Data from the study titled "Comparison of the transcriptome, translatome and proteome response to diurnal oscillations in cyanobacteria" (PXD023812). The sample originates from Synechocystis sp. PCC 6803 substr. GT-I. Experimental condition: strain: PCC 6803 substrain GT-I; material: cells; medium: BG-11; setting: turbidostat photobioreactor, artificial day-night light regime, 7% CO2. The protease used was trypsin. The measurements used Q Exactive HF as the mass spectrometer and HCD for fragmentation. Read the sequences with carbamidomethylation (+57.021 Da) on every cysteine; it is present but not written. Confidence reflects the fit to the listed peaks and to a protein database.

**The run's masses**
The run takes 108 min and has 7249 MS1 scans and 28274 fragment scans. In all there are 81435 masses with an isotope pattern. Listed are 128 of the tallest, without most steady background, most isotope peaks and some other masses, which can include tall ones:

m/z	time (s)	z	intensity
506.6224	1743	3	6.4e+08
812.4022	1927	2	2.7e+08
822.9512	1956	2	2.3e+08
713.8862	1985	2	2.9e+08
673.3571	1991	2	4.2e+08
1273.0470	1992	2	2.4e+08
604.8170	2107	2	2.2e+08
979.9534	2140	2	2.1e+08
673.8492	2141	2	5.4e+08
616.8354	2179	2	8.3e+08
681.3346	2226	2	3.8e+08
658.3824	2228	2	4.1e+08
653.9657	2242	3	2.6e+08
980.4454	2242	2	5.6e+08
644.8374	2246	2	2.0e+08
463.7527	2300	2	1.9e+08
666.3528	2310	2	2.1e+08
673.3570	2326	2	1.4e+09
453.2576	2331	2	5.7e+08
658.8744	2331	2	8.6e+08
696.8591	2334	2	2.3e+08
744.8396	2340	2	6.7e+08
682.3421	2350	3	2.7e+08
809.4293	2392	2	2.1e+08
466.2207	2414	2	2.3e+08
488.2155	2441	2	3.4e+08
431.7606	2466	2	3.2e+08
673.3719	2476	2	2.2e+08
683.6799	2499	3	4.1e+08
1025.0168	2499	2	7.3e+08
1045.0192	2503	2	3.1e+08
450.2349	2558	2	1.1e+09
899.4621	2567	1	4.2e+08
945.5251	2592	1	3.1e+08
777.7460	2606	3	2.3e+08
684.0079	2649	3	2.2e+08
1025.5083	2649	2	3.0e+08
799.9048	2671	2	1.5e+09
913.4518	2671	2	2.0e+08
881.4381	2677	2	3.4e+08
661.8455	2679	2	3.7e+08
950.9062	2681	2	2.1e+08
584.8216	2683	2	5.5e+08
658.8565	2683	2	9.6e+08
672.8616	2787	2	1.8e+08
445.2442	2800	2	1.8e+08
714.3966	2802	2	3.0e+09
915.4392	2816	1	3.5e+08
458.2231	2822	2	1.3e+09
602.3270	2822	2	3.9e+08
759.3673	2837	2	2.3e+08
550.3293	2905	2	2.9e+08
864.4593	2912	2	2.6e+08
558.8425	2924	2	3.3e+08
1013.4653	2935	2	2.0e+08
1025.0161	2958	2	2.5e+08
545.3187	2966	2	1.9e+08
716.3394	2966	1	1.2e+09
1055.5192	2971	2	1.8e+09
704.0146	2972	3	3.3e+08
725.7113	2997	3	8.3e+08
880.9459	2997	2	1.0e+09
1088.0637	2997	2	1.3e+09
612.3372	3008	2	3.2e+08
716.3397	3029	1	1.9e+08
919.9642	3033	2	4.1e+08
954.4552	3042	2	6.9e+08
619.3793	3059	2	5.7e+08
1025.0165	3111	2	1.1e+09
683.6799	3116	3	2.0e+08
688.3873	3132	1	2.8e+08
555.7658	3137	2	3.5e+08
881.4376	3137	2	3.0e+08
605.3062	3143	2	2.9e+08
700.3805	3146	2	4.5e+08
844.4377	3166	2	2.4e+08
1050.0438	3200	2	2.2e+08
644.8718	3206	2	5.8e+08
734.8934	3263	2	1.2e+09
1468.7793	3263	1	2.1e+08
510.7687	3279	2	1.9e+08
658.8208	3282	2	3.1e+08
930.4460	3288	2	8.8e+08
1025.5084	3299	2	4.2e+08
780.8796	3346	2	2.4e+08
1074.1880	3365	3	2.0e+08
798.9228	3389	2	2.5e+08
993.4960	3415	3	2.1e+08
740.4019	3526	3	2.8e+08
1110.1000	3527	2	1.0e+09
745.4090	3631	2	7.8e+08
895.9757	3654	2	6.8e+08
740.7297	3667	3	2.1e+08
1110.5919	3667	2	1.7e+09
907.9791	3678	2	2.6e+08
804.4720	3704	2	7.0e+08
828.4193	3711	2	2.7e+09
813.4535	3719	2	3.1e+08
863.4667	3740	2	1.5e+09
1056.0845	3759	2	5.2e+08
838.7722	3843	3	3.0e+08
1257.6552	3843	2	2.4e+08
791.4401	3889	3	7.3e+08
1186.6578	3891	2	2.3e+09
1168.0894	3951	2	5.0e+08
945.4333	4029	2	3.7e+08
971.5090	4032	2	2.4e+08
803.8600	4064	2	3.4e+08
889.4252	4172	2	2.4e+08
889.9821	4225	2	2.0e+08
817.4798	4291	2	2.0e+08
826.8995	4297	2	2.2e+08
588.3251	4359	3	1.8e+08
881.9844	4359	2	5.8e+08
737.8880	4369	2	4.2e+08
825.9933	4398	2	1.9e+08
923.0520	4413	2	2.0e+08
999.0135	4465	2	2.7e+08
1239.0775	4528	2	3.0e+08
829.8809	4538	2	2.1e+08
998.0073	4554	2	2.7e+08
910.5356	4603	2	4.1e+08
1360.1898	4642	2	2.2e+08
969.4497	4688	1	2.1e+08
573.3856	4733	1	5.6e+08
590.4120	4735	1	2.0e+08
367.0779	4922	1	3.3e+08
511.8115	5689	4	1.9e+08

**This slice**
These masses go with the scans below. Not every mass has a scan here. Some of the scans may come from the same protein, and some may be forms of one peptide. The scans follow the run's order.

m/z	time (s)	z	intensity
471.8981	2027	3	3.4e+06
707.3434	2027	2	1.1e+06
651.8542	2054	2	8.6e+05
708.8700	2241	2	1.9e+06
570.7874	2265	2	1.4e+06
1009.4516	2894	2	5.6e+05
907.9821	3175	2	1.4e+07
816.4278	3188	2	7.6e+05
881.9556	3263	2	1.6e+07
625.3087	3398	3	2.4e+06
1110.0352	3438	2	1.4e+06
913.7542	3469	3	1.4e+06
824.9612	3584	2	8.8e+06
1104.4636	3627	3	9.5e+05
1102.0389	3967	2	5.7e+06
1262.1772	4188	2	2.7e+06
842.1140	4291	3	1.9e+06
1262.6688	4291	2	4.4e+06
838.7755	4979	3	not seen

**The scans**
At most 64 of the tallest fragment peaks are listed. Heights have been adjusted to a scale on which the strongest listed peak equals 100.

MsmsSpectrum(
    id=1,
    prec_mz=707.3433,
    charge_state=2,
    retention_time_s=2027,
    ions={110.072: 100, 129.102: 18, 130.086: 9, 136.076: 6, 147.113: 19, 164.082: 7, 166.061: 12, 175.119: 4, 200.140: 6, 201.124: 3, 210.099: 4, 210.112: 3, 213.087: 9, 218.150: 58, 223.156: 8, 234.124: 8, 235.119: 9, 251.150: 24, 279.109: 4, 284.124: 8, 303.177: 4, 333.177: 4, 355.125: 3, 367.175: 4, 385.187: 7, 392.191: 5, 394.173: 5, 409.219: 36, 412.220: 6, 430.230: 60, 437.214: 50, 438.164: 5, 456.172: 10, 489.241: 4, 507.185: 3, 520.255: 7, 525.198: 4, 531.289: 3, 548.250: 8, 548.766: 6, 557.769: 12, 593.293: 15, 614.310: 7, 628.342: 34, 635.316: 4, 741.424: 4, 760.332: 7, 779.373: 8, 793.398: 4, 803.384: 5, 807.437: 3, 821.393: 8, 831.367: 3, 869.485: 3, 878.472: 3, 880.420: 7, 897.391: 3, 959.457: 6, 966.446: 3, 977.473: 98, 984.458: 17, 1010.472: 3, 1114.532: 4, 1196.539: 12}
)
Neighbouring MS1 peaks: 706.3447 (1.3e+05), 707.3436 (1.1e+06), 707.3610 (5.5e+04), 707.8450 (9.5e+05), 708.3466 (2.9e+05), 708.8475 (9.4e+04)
Assignment: ADIHPTWYPDAK (0.99)
Source protein: Large ribosomal subunit protein bL31 (rpmE, P73292)
Marked peaks: 147.113 is y1; 218.150 is y2; 333.177 is y3; 430.230 is y4; 593.293 is y5; 779.373 is y6; 880.420 is y7; 977.473 is y8; 489.241 is y8^2; 1114.532 is y9; 557.769 is y9^2; 614.310 is y10^2; 437.214 is b4; 635.316 is b6; 821.393 is b7; 984.458 is b8; 1196.539 is b10; 129.102 is y1-H2O; 130.086 is y1-NH3; 200.140 is y2-H2O; 201.124 is y2-NH3; 412.220 is y4-H2O; 959.457 is y8-H2O; 548.766 is y9-H2O^2; 803.384 is b7-H2O; 966.446 is b8-H2O; 409.219 is a4; 793.398 is a7; 213.087 is PD internal; 223.156 is IH-CO internal; 235.119 is HP internal; 251.150 is IH internal; 284.124 is PDA internal; 367.175 is PTW-H2O internal; 385.187 is PTW internal; 548.250 is PTWY internal; 760.332 is PTWYPD internal; 110.072 is imm(H); 136.076 is imm(Y)

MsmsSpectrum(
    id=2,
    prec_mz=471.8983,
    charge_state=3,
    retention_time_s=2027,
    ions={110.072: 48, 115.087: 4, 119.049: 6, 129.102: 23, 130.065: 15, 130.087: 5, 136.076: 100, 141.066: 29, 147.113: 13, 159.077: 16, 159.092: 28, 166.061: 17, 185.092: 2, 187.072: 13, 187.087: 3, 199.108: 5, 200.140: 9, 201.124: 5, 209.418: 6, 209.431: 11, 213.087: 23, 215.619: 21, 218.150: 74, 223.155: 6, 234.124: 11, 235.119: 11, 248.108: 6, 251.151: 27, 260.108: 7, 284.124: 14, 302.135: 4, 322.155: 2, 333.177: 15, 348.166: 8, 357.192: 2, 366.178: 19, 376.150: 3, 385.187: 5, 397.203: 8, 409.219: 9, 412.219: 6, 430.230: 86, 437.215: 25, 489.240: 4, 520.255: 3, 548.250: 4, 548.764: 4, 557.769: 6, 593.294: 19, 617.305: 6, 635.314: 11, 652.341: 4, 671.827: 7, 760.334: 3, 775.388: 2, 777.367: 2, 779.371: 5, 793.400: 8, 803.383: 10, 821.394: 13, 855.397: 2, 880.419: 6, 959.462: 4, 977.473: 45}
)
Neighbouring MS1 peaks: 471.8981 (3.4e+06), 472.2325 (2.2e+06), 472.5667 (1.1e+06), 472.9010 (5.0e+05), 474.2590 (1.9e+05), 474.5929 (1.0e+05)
The same neutral mass as scan 1, in a different charge state and at about the same time. Recurring here: scan 1's y3, y4, y5, y6, y7, y8, y8^2 and y9^2.
Assignment: ADIHPTWYPDAK (0.99)
Source protein: Large ribosomal subunit protein bL31 (rpmE, P73292)
Marked peaks: 147.113 is y1; 218.150 is y2; 333.177 is y3; 430.230 is y4; 215.619 is y4^2; 593.294 is y5; 779.371 is y6; 880.419 is y7; 977.473 is y8; 489.240 is y8^2; 557.769 is y9^2; 671.827 is y11^2; 187.072 is b2; 437.215 is b4; 635.314 is b6; 821.394 is b7; 129.102 is y1-H2O; 130.087 is y1-NH3; 200.140 is y2-H2O; 201.124 is y2-NH3; 412.219 is y4-H2O; 959.462 is y8-H2O; 548.764 is y9-H2O^2; 617.305 is b6-H2O; 803.383 is b7-H2O; 159.077 is a2; 409.219 is a4; 793.400 is a7; 185.092 is PD-CO internal; 199.108 is PT internal; 213.087 is PD internal; 223.155 is IH-CO internal; 235.119 is HP internal; 251.151 is IH internal; 284.124 is PDA internal; 366.178 is DIH internal; 376.150 is YPD internal; 385.187 is PTW internal; 548.250 is PTWY internal; 760.334 is PTWYPD internal; 110.072 is imm(H); 136.076 is imm(Y); 159.092 is imm(W)

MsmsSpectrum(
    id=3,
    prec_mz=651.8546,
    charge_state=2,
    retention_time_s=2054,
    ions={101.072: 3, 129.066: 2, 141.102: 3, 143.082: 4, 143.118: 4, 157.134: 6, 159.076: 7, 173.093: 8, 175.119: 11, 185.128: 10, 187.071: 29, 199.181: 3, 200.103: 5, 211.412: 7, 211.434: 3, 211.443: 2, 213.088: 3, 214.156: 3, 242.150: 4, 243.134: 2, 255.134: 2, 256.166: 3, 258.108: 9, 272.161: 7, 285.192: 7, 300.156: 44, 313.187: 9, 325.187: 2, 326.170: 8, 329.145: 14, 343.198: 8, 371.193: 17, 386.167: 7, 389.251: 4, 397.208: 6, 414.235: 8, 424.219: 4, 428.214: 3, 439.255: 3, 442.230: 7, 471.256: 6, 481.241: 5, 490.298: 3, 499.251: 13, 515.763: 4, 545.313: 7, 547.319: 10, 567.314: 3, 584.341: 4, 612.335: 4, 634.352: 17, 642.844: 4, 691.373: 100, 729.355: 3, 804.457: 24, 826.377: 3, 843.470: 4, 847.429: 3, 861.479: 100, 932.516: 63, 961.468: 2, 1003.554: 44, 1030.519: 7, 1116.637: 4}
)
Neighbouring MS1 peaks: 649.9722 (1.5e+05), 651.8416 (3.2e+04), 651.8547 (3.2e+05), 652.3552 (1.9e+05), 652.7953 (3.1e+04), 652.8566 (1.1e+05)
Assignment: GEIAAGIGSGTTIR (0.99)
Source protein: Glucose-1-phosphate adenylyltransferase (glgC, P52415)
Marked peaks: 175.119 is y1; 389.251 is y3; 490.298 is y4; 547.319 is y5; 634.352 is y6; 691.373 is y7; 804.457 is y8; 861.479 is y9; 932.516 is y10; 1003.554 is y11; 1116.637 is y12; 187.071 is b2; 300.156 is b3; 371.193 is b4; 442.230 is b5; 499.251 is b6; 612.335 is b7; 843.470 is y9-H2O; 424.219 is b5-H2O; 481.241 is b6-H2O; 159.076 is a2; 272.161 is a3; 343.198 is a4; 414.235 is a5; 471.256 is a6; 584.341 is a7; 642.844 is p-H2O^2; 101.072 is AG-CO internal; 129.066 is AG internal; 143.082 is AA internal; 157.134 is IA-CO internal; 185.128 is IA internal; 200.103 is AAG internal; 242.150 is AGI internal; 243.134 is EI internal; 256.166 is IAA internal; 313.187 is IAAG internal

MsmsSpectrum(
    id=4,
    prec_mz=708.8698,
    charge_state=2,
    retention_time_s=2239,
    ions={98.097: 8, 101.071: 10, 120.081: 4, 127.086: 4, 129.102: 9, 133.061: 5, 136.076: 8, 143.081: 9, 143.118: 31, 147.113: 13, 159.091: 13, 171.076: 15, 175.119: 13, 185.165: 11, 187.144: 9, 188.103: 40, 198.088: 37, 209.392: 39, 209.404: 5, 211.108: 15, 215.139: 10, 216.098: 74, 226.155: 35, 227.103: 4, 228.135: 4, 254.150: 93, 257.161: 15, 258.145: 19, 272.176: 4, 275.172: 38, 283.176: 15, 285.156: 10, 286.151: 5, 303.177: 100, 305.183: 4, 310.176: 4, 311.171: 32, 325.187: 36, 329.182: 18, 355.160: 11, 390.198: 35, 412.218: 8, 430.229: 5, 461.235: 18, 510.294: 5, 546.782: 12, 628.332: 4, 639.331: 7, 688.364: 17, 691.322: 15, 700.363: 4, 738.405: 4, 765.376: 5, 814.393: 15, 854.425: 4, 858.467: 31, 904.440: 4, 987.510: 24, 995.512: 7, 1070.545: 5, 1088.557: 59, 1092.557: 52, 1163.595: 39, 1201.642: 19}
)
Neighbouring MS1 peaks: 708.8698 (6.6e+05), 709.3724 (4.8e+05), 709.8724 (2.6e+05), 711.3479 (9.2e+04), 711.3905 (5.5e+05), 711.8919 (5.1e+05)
Assignment: not identified

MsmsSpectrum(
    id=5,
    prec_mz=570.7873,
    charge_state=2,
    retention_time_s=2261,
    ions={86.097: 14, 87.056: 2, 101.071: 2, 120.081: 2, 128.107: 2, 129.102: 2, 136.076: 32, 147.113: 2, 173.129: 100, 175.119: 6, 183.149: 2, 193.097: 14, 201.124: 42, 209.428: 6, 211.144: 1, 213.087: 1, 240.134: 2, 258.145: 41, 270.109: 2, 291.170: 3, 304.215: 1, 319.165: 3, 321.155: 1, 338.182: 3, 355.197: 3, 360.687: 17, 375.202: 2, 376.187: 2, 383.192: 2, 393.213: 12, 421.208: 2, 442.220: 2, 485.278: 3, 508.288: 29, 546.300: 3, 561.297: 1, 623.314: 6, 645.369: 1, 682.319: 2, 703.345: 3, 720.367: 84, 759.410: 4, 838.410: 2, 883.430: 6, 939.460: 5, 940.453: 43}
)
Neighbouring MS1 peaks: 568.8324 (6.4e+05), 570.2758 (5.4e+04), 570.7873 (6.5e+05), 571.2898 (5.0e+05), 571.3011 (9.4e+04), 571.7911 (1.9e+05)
Assignment: SLGYPDGIYR (0.99)
Source protein: Hydrogenase large subunit (hoxH, P74018)
Marked peaks: 175.119 is y1; 338.182 is y2; 508.288 is y4; 623.314 is y5; 720.367 is y6; 360.687 is y6^2; 883.430 is y7; 442.220 is y7^2; 940.453 is y8; 201.124 is b2; 258.145 is b3; 421.208 is b4; 321.155 is y2-NH3; 703.345 is y6-NH3; 240.134 is b3-H2O; 173.129 is a2; 393.213 is a4; 213.087 is PD internal; 270.109 is PDG internal; 383.192 is PDGI internal; 86.097 is imm(L/I); 136.076 is imm(Y)

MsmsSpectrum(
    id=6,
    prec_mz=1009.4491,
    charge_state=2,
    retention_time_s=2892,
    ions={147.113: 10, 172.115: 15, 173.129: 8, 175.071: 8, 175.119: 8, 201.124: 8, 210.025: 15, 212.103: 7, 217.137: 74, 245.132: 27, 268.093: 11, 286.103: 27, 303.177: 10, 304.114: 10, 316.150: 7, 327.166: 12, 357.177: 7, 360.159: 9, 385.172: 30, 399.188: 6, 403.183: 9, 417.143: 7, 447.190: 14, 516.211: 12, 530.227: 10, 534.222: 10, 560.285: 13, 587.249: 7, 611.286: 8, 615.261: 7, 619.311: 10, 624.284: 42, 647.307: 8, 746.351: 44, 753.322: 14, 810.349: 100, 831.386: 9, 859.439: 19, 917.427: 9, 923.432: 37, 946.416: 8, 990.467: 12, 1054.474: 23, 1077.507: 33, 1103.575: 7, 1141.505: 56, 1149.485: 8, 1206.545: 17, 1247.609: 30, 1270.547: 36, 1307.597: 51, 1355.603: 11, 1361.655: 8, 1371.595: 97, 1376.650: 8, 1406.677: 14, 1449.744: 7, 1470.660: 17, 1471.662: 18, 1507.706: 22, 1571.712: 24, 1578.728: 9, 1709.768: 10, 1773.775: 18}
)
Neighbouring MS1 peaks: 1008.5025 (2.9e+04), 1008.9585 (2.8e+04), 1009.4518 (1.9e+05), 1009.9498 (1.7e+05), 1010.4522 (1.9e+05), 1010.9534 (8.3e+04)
Assignment: MLN[Deamidated]STVTESMIGEGCM[Oxidation]IK (0.99)
Source protein: Glucose-1-phosphate adenylyltransferase (glgC, P52415)
Marked peaks: 147.113 is y1; 624.284 is y5; 753.322 is y6; 810.349 is y7; 923.432 is y8; 1054.474 is y9; 1141.505 is y10; 1270.547 is y11; 1371.595 is y12; 1470.660 is y13; 1571.712 is y14; 1773.775 is y16; 245.132 is b2; 360.159 is b3; 447.190 is b4; 647.307 is b6; 560.285 is y5-CH4SO; 746.351 is y7-CH4SO; 859.439 is y8-CH4SO; 1077.507 is y10-CH4SO; 1206.545 is y11-CH4SO; 1307.597 is y12-CH4SO; 1507.706 is y14-CH4SO; 1709.768 is y16-CH4SO; 530.227 is b5-H2O; 946.416 is b9-H2O; 217.137 is a2; 619.311 is a6; 173.129 is TV-CO internal; 201.124 is TV internal; 286.103 is N[Deamidated]ST-H2O internal; 304.114 is N[Deamidated]ST internal; 316.150 is LN[Deamidated]S internal; 357.177 is IGEG internal; 403.183 is N[Deamidated]STV internal; 1471.662 is y13 isotope

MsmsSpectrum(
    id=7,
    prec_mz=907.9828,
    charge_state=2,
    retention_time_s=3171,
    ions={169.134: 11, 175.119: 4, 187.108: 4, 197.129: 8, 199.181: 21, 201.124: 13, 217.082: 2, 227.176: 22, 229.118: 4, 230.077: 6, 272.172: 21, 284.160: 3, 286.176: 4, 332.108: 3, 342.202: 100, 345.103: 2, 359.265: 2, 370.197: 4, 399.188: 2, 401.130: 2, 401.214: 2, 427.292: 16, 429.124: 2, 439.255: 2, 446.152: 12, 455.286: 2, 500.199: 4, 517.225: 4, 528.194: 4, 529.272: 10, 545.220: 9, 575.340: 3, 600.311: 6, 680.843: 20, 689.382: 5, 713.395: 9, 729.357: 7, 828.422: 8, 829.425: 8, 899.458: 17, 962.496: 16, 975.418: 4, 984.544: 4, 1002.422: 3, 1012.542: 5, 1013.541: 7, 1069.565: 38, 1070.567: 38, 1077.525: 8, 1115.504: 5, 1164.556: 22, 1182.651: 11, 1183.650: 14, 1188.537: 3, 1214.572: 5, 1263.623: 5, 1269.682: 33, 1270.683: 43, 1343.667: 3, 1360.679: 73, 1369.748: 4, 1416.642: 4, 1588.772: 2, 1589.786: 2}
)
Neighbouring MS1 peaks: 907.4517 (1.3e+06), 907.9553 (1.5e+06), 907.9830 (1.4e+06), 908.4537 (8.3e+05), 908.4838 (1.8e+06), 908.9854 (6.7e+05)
Assignment: LIDIPVSN[Deamidated]CINSEIVK (0.99)
Source protein: Glucose-1-phosphate adenylyltransferase (glgC, P52415)
Marked peaks: 359.265 is y3; 575.340 is y5; 689.382 is y6; 962.496 is y8; 1077.525 is y9; 1164.556 is y10; 1263.623 is y11; 1360.679 is y12; 680.843 is y12^2; 227.176 is b2; 342.202 is b3; 455.286 is b4; 199.181 is a2; 427.292 is a4; 169.134 is PV-CO internal; 187.108 is VS internal; 197.129 is PV internal; 201.124 is ID-CO internal; 217.082 is SE internal; 229.118 is ID internal; 284.160 is PVS internal; 399.188 is PVSN[Deamidated] internal; 439.255 is IDIP internal

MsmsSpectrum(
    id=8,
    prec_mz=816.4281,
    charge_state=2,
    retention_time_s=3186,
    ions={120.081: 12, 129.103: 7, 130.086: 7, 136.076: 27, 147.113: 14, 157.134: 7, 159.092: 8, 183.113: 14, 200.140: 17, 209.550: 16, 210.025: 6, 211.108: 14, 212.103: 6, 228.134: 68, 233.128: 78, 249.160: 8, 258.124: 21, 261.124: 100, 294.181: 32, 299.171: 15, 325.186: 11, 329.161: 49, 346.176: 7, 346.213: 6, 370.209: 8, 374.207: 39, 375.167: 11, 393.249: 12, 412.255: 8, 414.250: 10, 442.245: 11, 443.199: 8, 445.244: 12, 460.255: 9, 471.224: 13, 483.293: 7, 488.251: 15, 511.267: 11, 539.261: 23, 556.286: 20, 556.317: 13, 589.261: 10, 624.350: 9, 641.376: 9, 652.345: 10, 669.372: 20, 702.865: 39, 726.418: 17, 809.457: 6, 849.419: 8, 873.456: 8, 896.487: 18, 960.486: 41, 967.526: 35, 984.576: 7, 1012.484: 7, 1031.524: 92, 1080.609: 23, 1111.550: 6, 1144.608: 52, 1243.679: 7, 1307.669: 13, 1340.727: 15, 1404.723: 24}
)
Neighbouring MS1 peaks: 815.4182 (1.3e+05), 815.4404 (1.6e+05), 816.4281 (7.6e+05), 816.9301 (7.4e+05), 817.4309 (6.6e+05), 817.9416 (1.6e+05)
Assignment: LNPYIASM[Oxidation]GIYVFK (0.99)
Source protein: Glucose-1-phosphate adenylyltransferase (glgC, P52415)
Marked peaks: 147.113 is y1; 294.181 is y2; 393.249 is y3; 556.317 is y4; 726.418 is y6; 873.456 is y7; 960.486 is y8; 1031.524 is y9; 1144.608 is y10; 1307.669 is y11; 1404.723 is y12; 702.865 is y12^2; 228.134 is b2; 325.186 is b3; 488.251 is b4; 129.103 is y1-H2O; 130.086 is y1-NH3; 809.457 is y7-CH4SO; 896.487 is y8-CH4SO; 967.526 is y9-CH4SO; 1080.609 is y10-CH4SO; 1243.679 is y11-CH4SO; 1340.727 is y12-CH4SO; 211.108 is b2-NH3; 471.224 is b4-NH3; 200.140 is a2; 460.255 is a4; 212.103 is NP internal; 233.128 is PY-CO internal; 261.124 is PY internal; 374.207 is PYI internal; 375.167 is NPY internal; 445.244 is PYIA internal; 120.081 is imm(F); 136.076 is imm(Y)

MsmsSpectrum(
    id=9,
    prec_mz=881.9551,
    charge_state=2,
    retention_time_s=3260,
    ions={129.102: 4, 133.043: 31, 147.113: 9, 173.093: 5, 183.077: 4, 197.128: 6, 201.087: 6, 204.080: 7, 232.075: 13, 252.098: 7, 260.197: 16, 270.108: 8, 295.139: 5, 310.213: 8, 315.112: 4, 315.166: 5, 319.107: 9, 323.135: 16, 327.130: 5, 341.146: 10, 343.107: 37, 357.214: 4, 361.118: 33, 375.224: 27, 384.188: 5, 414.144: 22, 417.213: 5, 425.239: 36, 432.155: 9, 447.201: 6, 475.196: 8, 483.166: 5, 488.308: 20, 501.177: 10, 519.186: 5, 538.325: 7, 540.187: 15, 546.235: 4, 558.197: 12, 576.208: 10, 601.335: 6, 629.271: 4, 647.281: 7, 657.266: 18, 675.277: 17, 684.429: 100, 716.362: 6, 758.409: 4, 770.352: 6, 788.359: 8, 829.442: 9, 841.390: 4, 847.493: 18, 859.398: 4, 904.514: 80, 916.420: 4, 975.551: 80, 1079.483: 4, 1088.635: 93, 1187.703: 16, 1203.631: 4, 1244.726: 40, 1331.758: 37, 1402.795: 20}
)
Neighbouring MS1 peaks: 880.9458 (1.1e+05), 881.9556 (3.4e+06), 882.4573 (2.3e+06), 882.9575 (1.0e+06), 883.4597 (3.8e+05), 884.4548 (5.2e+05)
Assignment: EACASGVLAGYPVIDLK (0.99)
Source protein: Elongation factor G 2 (fusB, P74228)
Marked peaks: 147.113 is y1; 260.197 is y2; 375.224 is y3; 488.308 is y4; 684.429 is y6; 847.493 is y7; 904.514 is y8; 975.551 is y9; 1088.635 is y10; 1187.703 is y11; 1244.726 is y12; 1331.758 is y13; 1402.795 is y14; 201.087 is b2; 361.118 is b3; 432.155 is b4; 519.186 is b5; 576.208 is b6; 675.277 is b7; 788.359 is b8; 859.398 is b9; 916.420 is b10; 1079.483 is b11; 129.102 is y1-H2O; 357.214 is y3-H2O; 183.077 is b2-H2O; 343.107 is b3-H2O; 414.144 is b4-H2O; 501.177 is b5-H2O; 558.197 is b6-H2O; 657.266 is b7-H2O; 770.352 is b8-H2O; 841.390 is b9-H2O; 173.093 is a2; 647.281 is a7; 197.128 is PV internal; 204.080 is AC-CO internal; 232.075 is AC internal; 310.213 is PVI internal; 315.166 is ASGV internal; 319.107 is CAS internal; 417.213 is GYPV internal; 425.239 is PVID internal; 538.325 is PVIDL internal; 133.043 is imm(C(cam))

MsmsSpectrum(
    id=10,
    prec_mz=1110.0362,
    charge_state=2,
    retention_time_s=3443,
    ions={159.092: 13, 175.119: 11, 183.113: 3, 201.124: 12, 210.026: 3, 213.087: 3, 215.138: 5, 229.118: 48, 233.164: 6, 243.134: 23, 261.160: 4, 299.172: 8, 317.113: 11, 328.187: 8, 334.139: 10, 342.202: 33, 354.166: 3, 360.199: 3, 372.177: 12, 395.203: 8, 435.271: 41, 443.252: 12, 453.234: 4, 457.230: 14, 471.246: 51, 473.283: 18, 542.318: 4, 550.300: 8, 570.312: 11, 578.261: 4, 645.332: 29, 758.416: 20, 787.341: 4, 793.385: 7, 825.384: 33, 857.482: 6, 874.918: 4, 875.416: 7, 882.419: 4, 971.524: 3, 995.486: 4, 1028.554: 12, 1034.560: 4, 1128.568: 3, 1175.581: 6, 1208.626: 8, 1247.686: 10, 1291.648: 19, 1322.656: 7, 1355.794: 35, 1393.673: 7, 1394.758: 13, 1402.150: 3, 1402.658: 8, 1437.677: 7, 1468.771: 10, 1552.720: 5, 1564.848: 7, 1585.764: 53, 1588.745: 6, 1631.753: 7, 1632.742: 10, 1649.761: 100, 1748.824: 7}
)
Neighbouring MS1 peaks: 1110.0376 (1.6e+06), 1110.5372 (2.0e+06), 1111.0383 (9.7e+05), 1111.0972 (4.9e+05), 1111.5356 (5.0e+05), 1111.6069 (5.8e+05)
Assignment: VEIEVPDDFM[Oxidation]GNVIGDLNAR (0.99)
Source protein: Elongation factor G 2 (fusB, P74228)
Marked peaks: 175.119 is y1; 360.199 is y3; 473.283 is y4; 645.332 is y6; 758.416 is y7; 857.482 is y8; 971.524 is y9; 1028.554 is y10; 1175.581 is y11; 1322.656 is y12; 1437.677 is y13; 1552.720 is y14; 1649.761 is y15; 825.384 is y15^2; 1748.824 is y16; 874.918 is y16^2; 229.118 is b2; 342.202 is b3; 471.246 is b4; 570.312 is b5; 1631.753 is b15; 1585.764 is y15-CH4SO; 1632.742 is y15-NH3; 793.385 is y15-CH4SO^2; 453.234 is b4-H2O; 201.124 is a2; 443.252 is a4; 542.318 is a5; 213.087 is PD internal; 215.138 is EI-CO internal; 243.134 is EI internal; 299.172 is LNA internal; 354.166 is EIE-H2O internal; 372.177 is EIE internal; 875.416 is y16^2 isotope

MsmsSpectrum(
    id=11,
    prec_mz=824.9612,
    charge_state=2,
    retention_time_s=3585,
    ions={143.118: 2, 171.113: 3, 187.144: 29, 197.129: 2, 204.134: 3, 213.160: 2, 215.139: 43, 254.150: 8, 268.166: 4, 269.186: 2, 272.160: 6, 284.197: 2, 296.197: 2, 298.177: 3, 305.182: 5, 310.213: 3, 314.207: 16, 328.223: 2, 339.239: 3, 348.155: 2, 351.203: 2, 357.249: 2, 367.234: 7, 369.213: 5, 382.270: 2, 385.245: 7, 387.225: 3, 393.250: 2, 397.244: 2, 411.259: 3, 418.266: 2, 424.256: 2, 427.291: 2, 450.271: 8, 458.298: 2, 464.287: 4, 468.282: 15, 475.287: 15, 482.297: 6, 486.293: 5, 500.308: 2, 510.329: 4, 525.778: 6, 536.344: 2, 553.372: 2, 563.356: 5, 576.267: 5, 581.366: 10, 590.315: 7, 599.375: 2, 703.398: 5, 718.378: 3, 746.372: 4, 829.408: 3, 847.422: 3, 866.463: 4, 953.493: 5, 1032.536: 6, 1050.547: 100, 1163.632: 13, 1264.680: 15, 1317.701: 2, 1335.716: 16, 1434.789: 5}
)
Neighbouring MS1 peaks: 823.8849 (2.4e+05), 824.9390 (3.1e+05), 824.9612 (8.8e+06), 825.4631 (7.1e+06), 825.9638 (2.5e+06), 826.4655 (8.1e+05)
Assignment: unidentified

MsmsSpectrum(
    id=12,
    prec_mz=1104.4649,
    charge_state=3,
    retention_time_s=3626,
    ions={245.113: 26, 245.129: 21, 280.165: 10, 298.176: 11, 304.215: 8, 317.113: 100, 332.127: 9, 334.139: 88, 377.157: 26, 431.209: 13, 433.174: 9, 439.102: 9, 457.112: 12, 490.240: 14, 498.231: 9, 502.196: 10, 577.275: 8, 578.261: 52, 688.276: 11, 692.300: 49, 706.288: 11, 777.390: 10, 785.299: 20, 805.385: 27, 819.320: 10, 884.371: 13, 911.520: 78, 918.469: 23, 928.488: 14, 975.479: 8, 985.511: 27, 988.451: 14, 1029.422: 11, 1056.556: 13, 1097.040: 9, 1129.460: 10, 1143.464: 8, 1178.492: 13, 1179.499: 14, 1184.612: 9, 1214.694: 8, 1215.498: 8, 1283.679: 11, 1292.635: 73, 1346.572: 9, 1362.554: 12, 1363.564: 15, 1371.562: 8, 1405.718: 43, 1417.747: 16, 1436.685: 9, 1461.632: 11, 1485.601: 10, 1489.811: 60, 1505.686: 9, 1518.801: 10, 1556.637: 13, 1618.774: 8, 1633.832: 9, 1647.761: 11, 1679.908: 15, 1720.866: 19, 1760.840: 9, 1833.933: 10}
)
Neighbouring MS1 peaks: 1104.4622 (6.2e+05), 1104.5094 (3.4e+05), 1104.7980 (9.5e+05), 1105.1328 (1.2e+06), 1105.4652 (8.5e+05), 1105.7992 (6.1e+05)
Assignment: AEMTSWMNNLANNQNMVCTHGQSNPFWE (0.90)
Source protein: Sll1426 protein (sll1426, P73941)
Marked peaks: 334.139 is y2; 578.261 is y4; 692.300 is y5; 1362.554 is y11; 1461.632 is y12; 332.127 is b3; 433.174 is b4; 706.288 is b6; 1178.492 is b10; 1363.564 is b12; 502.196 is b5-H2O; 688.276 is b6-H2O; 819.320 is b7-H2O; 431.209 is PFW internal; 1179.499 is b10 isotope

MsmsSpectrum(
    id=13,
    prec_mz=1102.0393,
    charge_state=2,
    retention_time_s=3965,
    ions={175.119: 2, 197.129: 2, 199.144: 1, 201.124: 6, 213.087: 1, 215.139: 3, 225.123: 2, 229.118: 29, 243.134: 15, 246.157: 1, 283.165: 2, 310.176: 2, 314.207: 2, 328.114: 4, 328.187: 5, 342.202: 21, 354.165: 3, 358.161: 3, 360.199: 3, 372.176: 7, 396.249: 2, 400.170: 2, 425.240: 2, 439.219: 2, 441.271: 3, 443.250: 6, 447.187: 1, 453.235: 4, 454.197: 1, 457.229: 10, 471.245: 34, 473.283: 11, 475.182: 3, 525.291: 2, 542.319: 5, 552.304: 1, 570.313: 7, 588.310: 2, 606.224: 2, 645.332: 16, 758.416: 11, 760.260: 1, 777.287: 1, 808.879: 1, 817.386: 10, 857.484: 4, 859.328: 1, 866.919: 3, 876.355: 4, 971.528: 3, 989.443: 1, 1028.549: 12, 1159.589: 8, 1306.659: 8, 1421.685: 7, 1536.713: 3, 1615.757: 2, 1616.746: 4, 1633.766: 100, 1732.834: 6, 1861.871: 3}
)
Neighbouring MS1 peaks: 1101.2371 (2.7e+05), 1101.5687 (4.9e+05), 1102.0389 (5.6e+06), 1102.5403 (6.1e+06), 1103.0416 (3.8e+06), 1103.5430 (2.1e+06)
Against scan 10, this peptide measures about 15.99 Da lighter. Recurring here: that scan's y1, y3, y4, y6, y7, y8, y9 and y10. Moved by the same mass: that scan's b15 to 1615.757, y11 to 1159.589, y12 to 1306.659, y13 to 1421.685, y14 to 1536.713.
Assignment: VEIEVPDDFMGNVIGDLNAR (0.99)
Source protein: Elongation factor G 2 (fusB, P74228)
Marked peaks: 175.119 is y1; 246.157 is y2; 360.199 is y3; 473.283 is y4; 588.310 is y5; 645.332 is y6; 758.416 is y7; 857.484 is y8; 971.528 is y9; 1028.549 is y10; 1159.589 is y11; 1306.659 is y12; 1421.685 is y13; 1536.713 is y14; 1633.766 is y15; 817.386 is y15^2; 1732.834 is y16; 866.919 is y16^2; 1861.871 is y17; 229.118 is b2; 342.202 is b3; 471.245 is b4; 570.313 is b5; 1615.757 is b15; 1616.746 is y15-NH3; 808.879 is y15-NH3^2; 453.235 is b4-H2O; 552.304 is b5-H2O; 201.124 is a2; 314.207 is a3; 443.250 is a4; 542.319 is a5; 197.129 is VP internal; 213.087 is PD internal; 215.139 is EI-CO internal; 225.123 is EI-H2O internal; 243.134 is EI internal; 328.114 is PDD internal; 354.165 is EIE-H2O internal; 372.176 is EIE internal; 475.182 is PDDF internal; 606.224 is PDDFM internal

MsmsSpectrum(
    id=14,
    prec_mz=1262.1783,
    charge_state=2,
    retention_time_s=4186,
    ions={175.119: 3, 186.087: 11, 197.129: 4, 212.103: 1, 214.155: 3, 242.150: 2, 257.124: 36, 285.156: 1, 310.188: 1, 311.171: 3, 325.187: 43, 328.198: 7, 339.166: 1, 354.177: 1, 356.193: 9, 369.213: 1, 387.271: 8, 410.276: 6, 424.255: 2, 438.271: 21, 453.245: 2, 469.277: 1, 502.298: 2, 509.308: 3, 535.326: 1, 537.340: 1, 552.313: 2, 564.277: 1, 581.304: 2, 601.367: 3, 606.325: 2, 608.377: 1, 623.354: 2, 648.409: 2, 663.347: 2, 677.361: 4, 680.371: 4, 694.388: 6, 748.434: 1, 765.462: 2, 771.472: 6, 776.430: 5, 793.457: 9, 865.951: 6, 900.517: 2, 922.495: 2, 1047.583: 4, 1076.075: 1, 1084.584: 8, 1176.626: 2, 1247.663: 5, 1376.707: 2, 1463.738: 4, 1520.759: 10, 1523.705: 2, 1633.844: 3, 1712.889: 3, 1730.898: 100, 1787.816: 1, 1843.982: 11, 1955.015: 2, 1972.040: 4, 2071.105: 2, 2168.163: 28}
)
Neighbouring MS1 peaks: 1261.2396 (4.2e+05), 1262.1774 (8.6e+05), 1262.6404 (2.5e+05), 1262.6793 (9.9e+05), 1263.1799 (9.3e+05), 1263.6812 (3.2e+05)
Assignment: ANAVPVQIPIGSEAEFEGIVDLVR (0.99)
Source protein: Elongation factor G 2 (fusB, P74228)
Marked peaks: 175.119 is y1; 387.271 is y3; 502.298 is y4; 601.367 is y5; 771.472 is y7; 900.517 is y8; 1047.583 is y9; 1176.626 is y10; 1247.663 is y11; 1376.707 is y12; 1463.738 is y13; 1520.759 is y14; 1633.844 is y15; 1730.898 is y16; 865.951 is y16^2; 1843.982 is y17; 922.495 is y17^2; 1972.040 is y18; 2071.105 is y19; 2168.163 is y20; 1084.584 is y20^2; 186.087 is b2; 257.124 is b3; 356.193 is b4; 453.245 is b5; 552.313 is b6; 680.371 is b7; 793.457 is b8; 1712.889 is y16-H2O; 1955.015 is y18-NH3; 1076.075 is y20-NH3^2; 339.166 is b4-NH3; 663.347 is b7-NH3; 776.430 is b8-NH3; 328.198 is a4; 765.462 is a8; 197.129 is VP internal; 214.155 is QI-CO internal; 242.150 is QI internal; 285.156 is NAV internal; 325.187 is PVQ internal; 424.255 is VPVQ internal; 438.271 is PVQI internal; 535.326 is PVQIP internal; 648.409 is PVQIPI internal

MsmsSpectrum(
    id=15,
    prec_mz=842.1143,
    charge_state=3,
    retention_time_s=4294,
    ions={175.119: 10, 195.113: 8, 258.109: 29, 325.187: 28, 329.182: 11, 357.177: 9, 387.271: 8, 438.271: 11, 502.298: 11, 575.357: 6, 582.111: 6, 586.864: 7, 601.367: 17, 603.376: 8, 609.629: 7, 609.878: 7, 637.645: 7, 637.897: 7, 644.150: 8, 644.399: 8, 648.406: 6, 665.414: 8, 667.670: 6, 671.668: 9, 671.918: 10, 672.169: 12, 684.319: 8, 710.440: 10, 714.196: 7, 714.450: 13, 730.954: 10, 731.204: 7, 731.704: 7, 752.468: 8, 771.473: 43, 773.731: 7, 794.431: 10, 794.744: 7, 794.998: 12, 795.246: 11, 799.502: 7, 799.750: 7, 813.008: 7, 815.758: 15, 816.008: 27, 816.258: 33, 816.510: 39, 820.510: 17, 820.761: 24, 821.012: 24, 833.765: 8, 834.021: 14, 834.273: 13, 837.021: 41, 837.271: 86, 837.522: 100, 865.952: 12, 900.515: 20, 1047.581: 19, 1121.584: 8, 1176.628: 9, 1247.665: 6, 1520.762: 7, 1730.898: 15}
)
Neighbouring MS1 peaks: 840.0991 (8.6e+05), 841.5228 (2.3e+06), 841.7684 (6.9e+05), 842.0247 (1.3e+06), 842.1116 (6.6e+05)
Relative to scan 14, the neutral mass is about 0.98 Da heavier. Shared peaks include scan 14's y7, y8, y9, y10, y11, y14, y16 and y16^2. Shifted by that mass: scan 14's b3 to 258.109, b4 to 357.177.
Assignment: AN[Deamidated]AVPVQIPIGSEAEFEGIVDLVR (0.95)
Source protein: Elongation factor G 2 (fusB, P74228)
Marked peaks: 175.119 is y1; 387.271 is y3; 502.298 is y4; 601.367 is y5; 714.450 is y6; 771.473 is y7; 900.515 is y8; 1047.581 is y9; 1176.628 is y10; 1247.665 is y11; 1520.762 is y14; 1730.898 is y16; 865.952 is y16^2; 258.109 is b3; 357.177 is b4; 329.182 is a4; 325.187 is PVQ internal; 438.271 is PVQI internal; 648.406 is PVQIPI internal

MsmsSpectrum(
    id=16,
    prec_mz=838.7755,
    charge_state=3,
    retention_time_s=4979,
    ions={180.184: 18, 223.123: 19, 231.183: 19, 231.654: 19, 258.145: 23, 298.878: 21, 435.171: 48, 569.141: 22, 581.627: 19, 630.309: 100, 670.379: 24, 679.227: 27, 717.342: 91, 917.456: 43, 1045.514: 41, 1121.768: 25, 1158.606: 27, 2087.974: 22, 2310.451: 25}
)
Assignment: MNTQLVESLVQIIQSLSPEEQK (0.60)
Source protein: Ssl2420 protein (ssl2420, P74020), if the peptide is right
Marked peaks: 630.309 is y5; 717.342 is y6; 917.456 is y8; 1045.514 is y9; 1158.606 is y10; 258.145 is y2-NH3

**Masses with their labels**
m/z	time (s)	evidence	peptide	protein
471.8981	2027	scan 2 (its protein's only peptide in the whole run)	ADIHPTWYPDAK	rpmE (rests on one peptide)
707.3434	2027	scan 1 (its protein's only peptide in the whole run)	ADIHPTWYPDAK	rpmE (rests on one peptide)
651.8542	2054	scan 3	GEIAAGIGSGTTIR	glgC
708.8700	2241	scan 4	unassigned	-
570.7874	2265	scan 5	SLGYPDGIYR	hoxH
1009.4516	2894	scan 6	MLN[Deamidated]STVTESMIGEGCM[Oxidation]IK	glgC
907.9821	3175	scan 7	LIDIPVSN[Deamidated]CINSEIVK	glgC
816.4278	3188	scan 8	LNPYIASM[Oxidation]GIYVFK	glgC
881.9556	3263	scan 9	EACASGVLAGYPVIDLK	fusB
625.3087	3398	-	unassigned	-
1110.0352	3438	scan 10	VEIEVPDDFM[Oxidation]GNVIGDLNAR	fusB
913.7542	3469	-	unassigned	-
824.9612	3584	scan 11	unassigned	-
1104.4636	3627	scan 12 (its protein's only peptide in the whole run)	AEMTSWMNNLANNQNMVCTHGQSNPFWE	Sll1426 protein (P73941) (rests on one peptide)
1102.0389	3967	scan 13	VEIEVPDDFMGNVIGDLNAR	fusB
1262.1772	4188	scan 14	ANAVPVQIPIGSEAEFEGIVDLVR	fusB
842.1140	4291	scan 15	AN[Deamidated]AVPVQIPIGSEAEFEGIVDLVR	fusB
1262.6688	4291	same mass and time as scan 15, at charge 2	AN[Deamidated]AVPVQIPIGSEAEFEGIVDLVR	fusB
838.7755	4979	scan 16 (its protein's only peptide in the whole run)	MNTQLVESLVQIIQSLSPEEQK (uncertain)	Ssl2420 protein (P74020), if the peptide is right (rests on one peptide)

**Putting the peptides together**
- Scans 3, 6, 7 and 8: 4 peptides of Glucose-1-phosphate adenylyltransferase (glgC, P52415). These scans cover residues 47-62, 213-226, 311-328 and 373-386 of its 439 residues.
- Scans 9, 10, 13, 14 and 15: 3 peptides of Elongation factor G 2 (fusB, P74228). These scans cover residues 157-180, 544-560 and 604-623 of its 691 residues.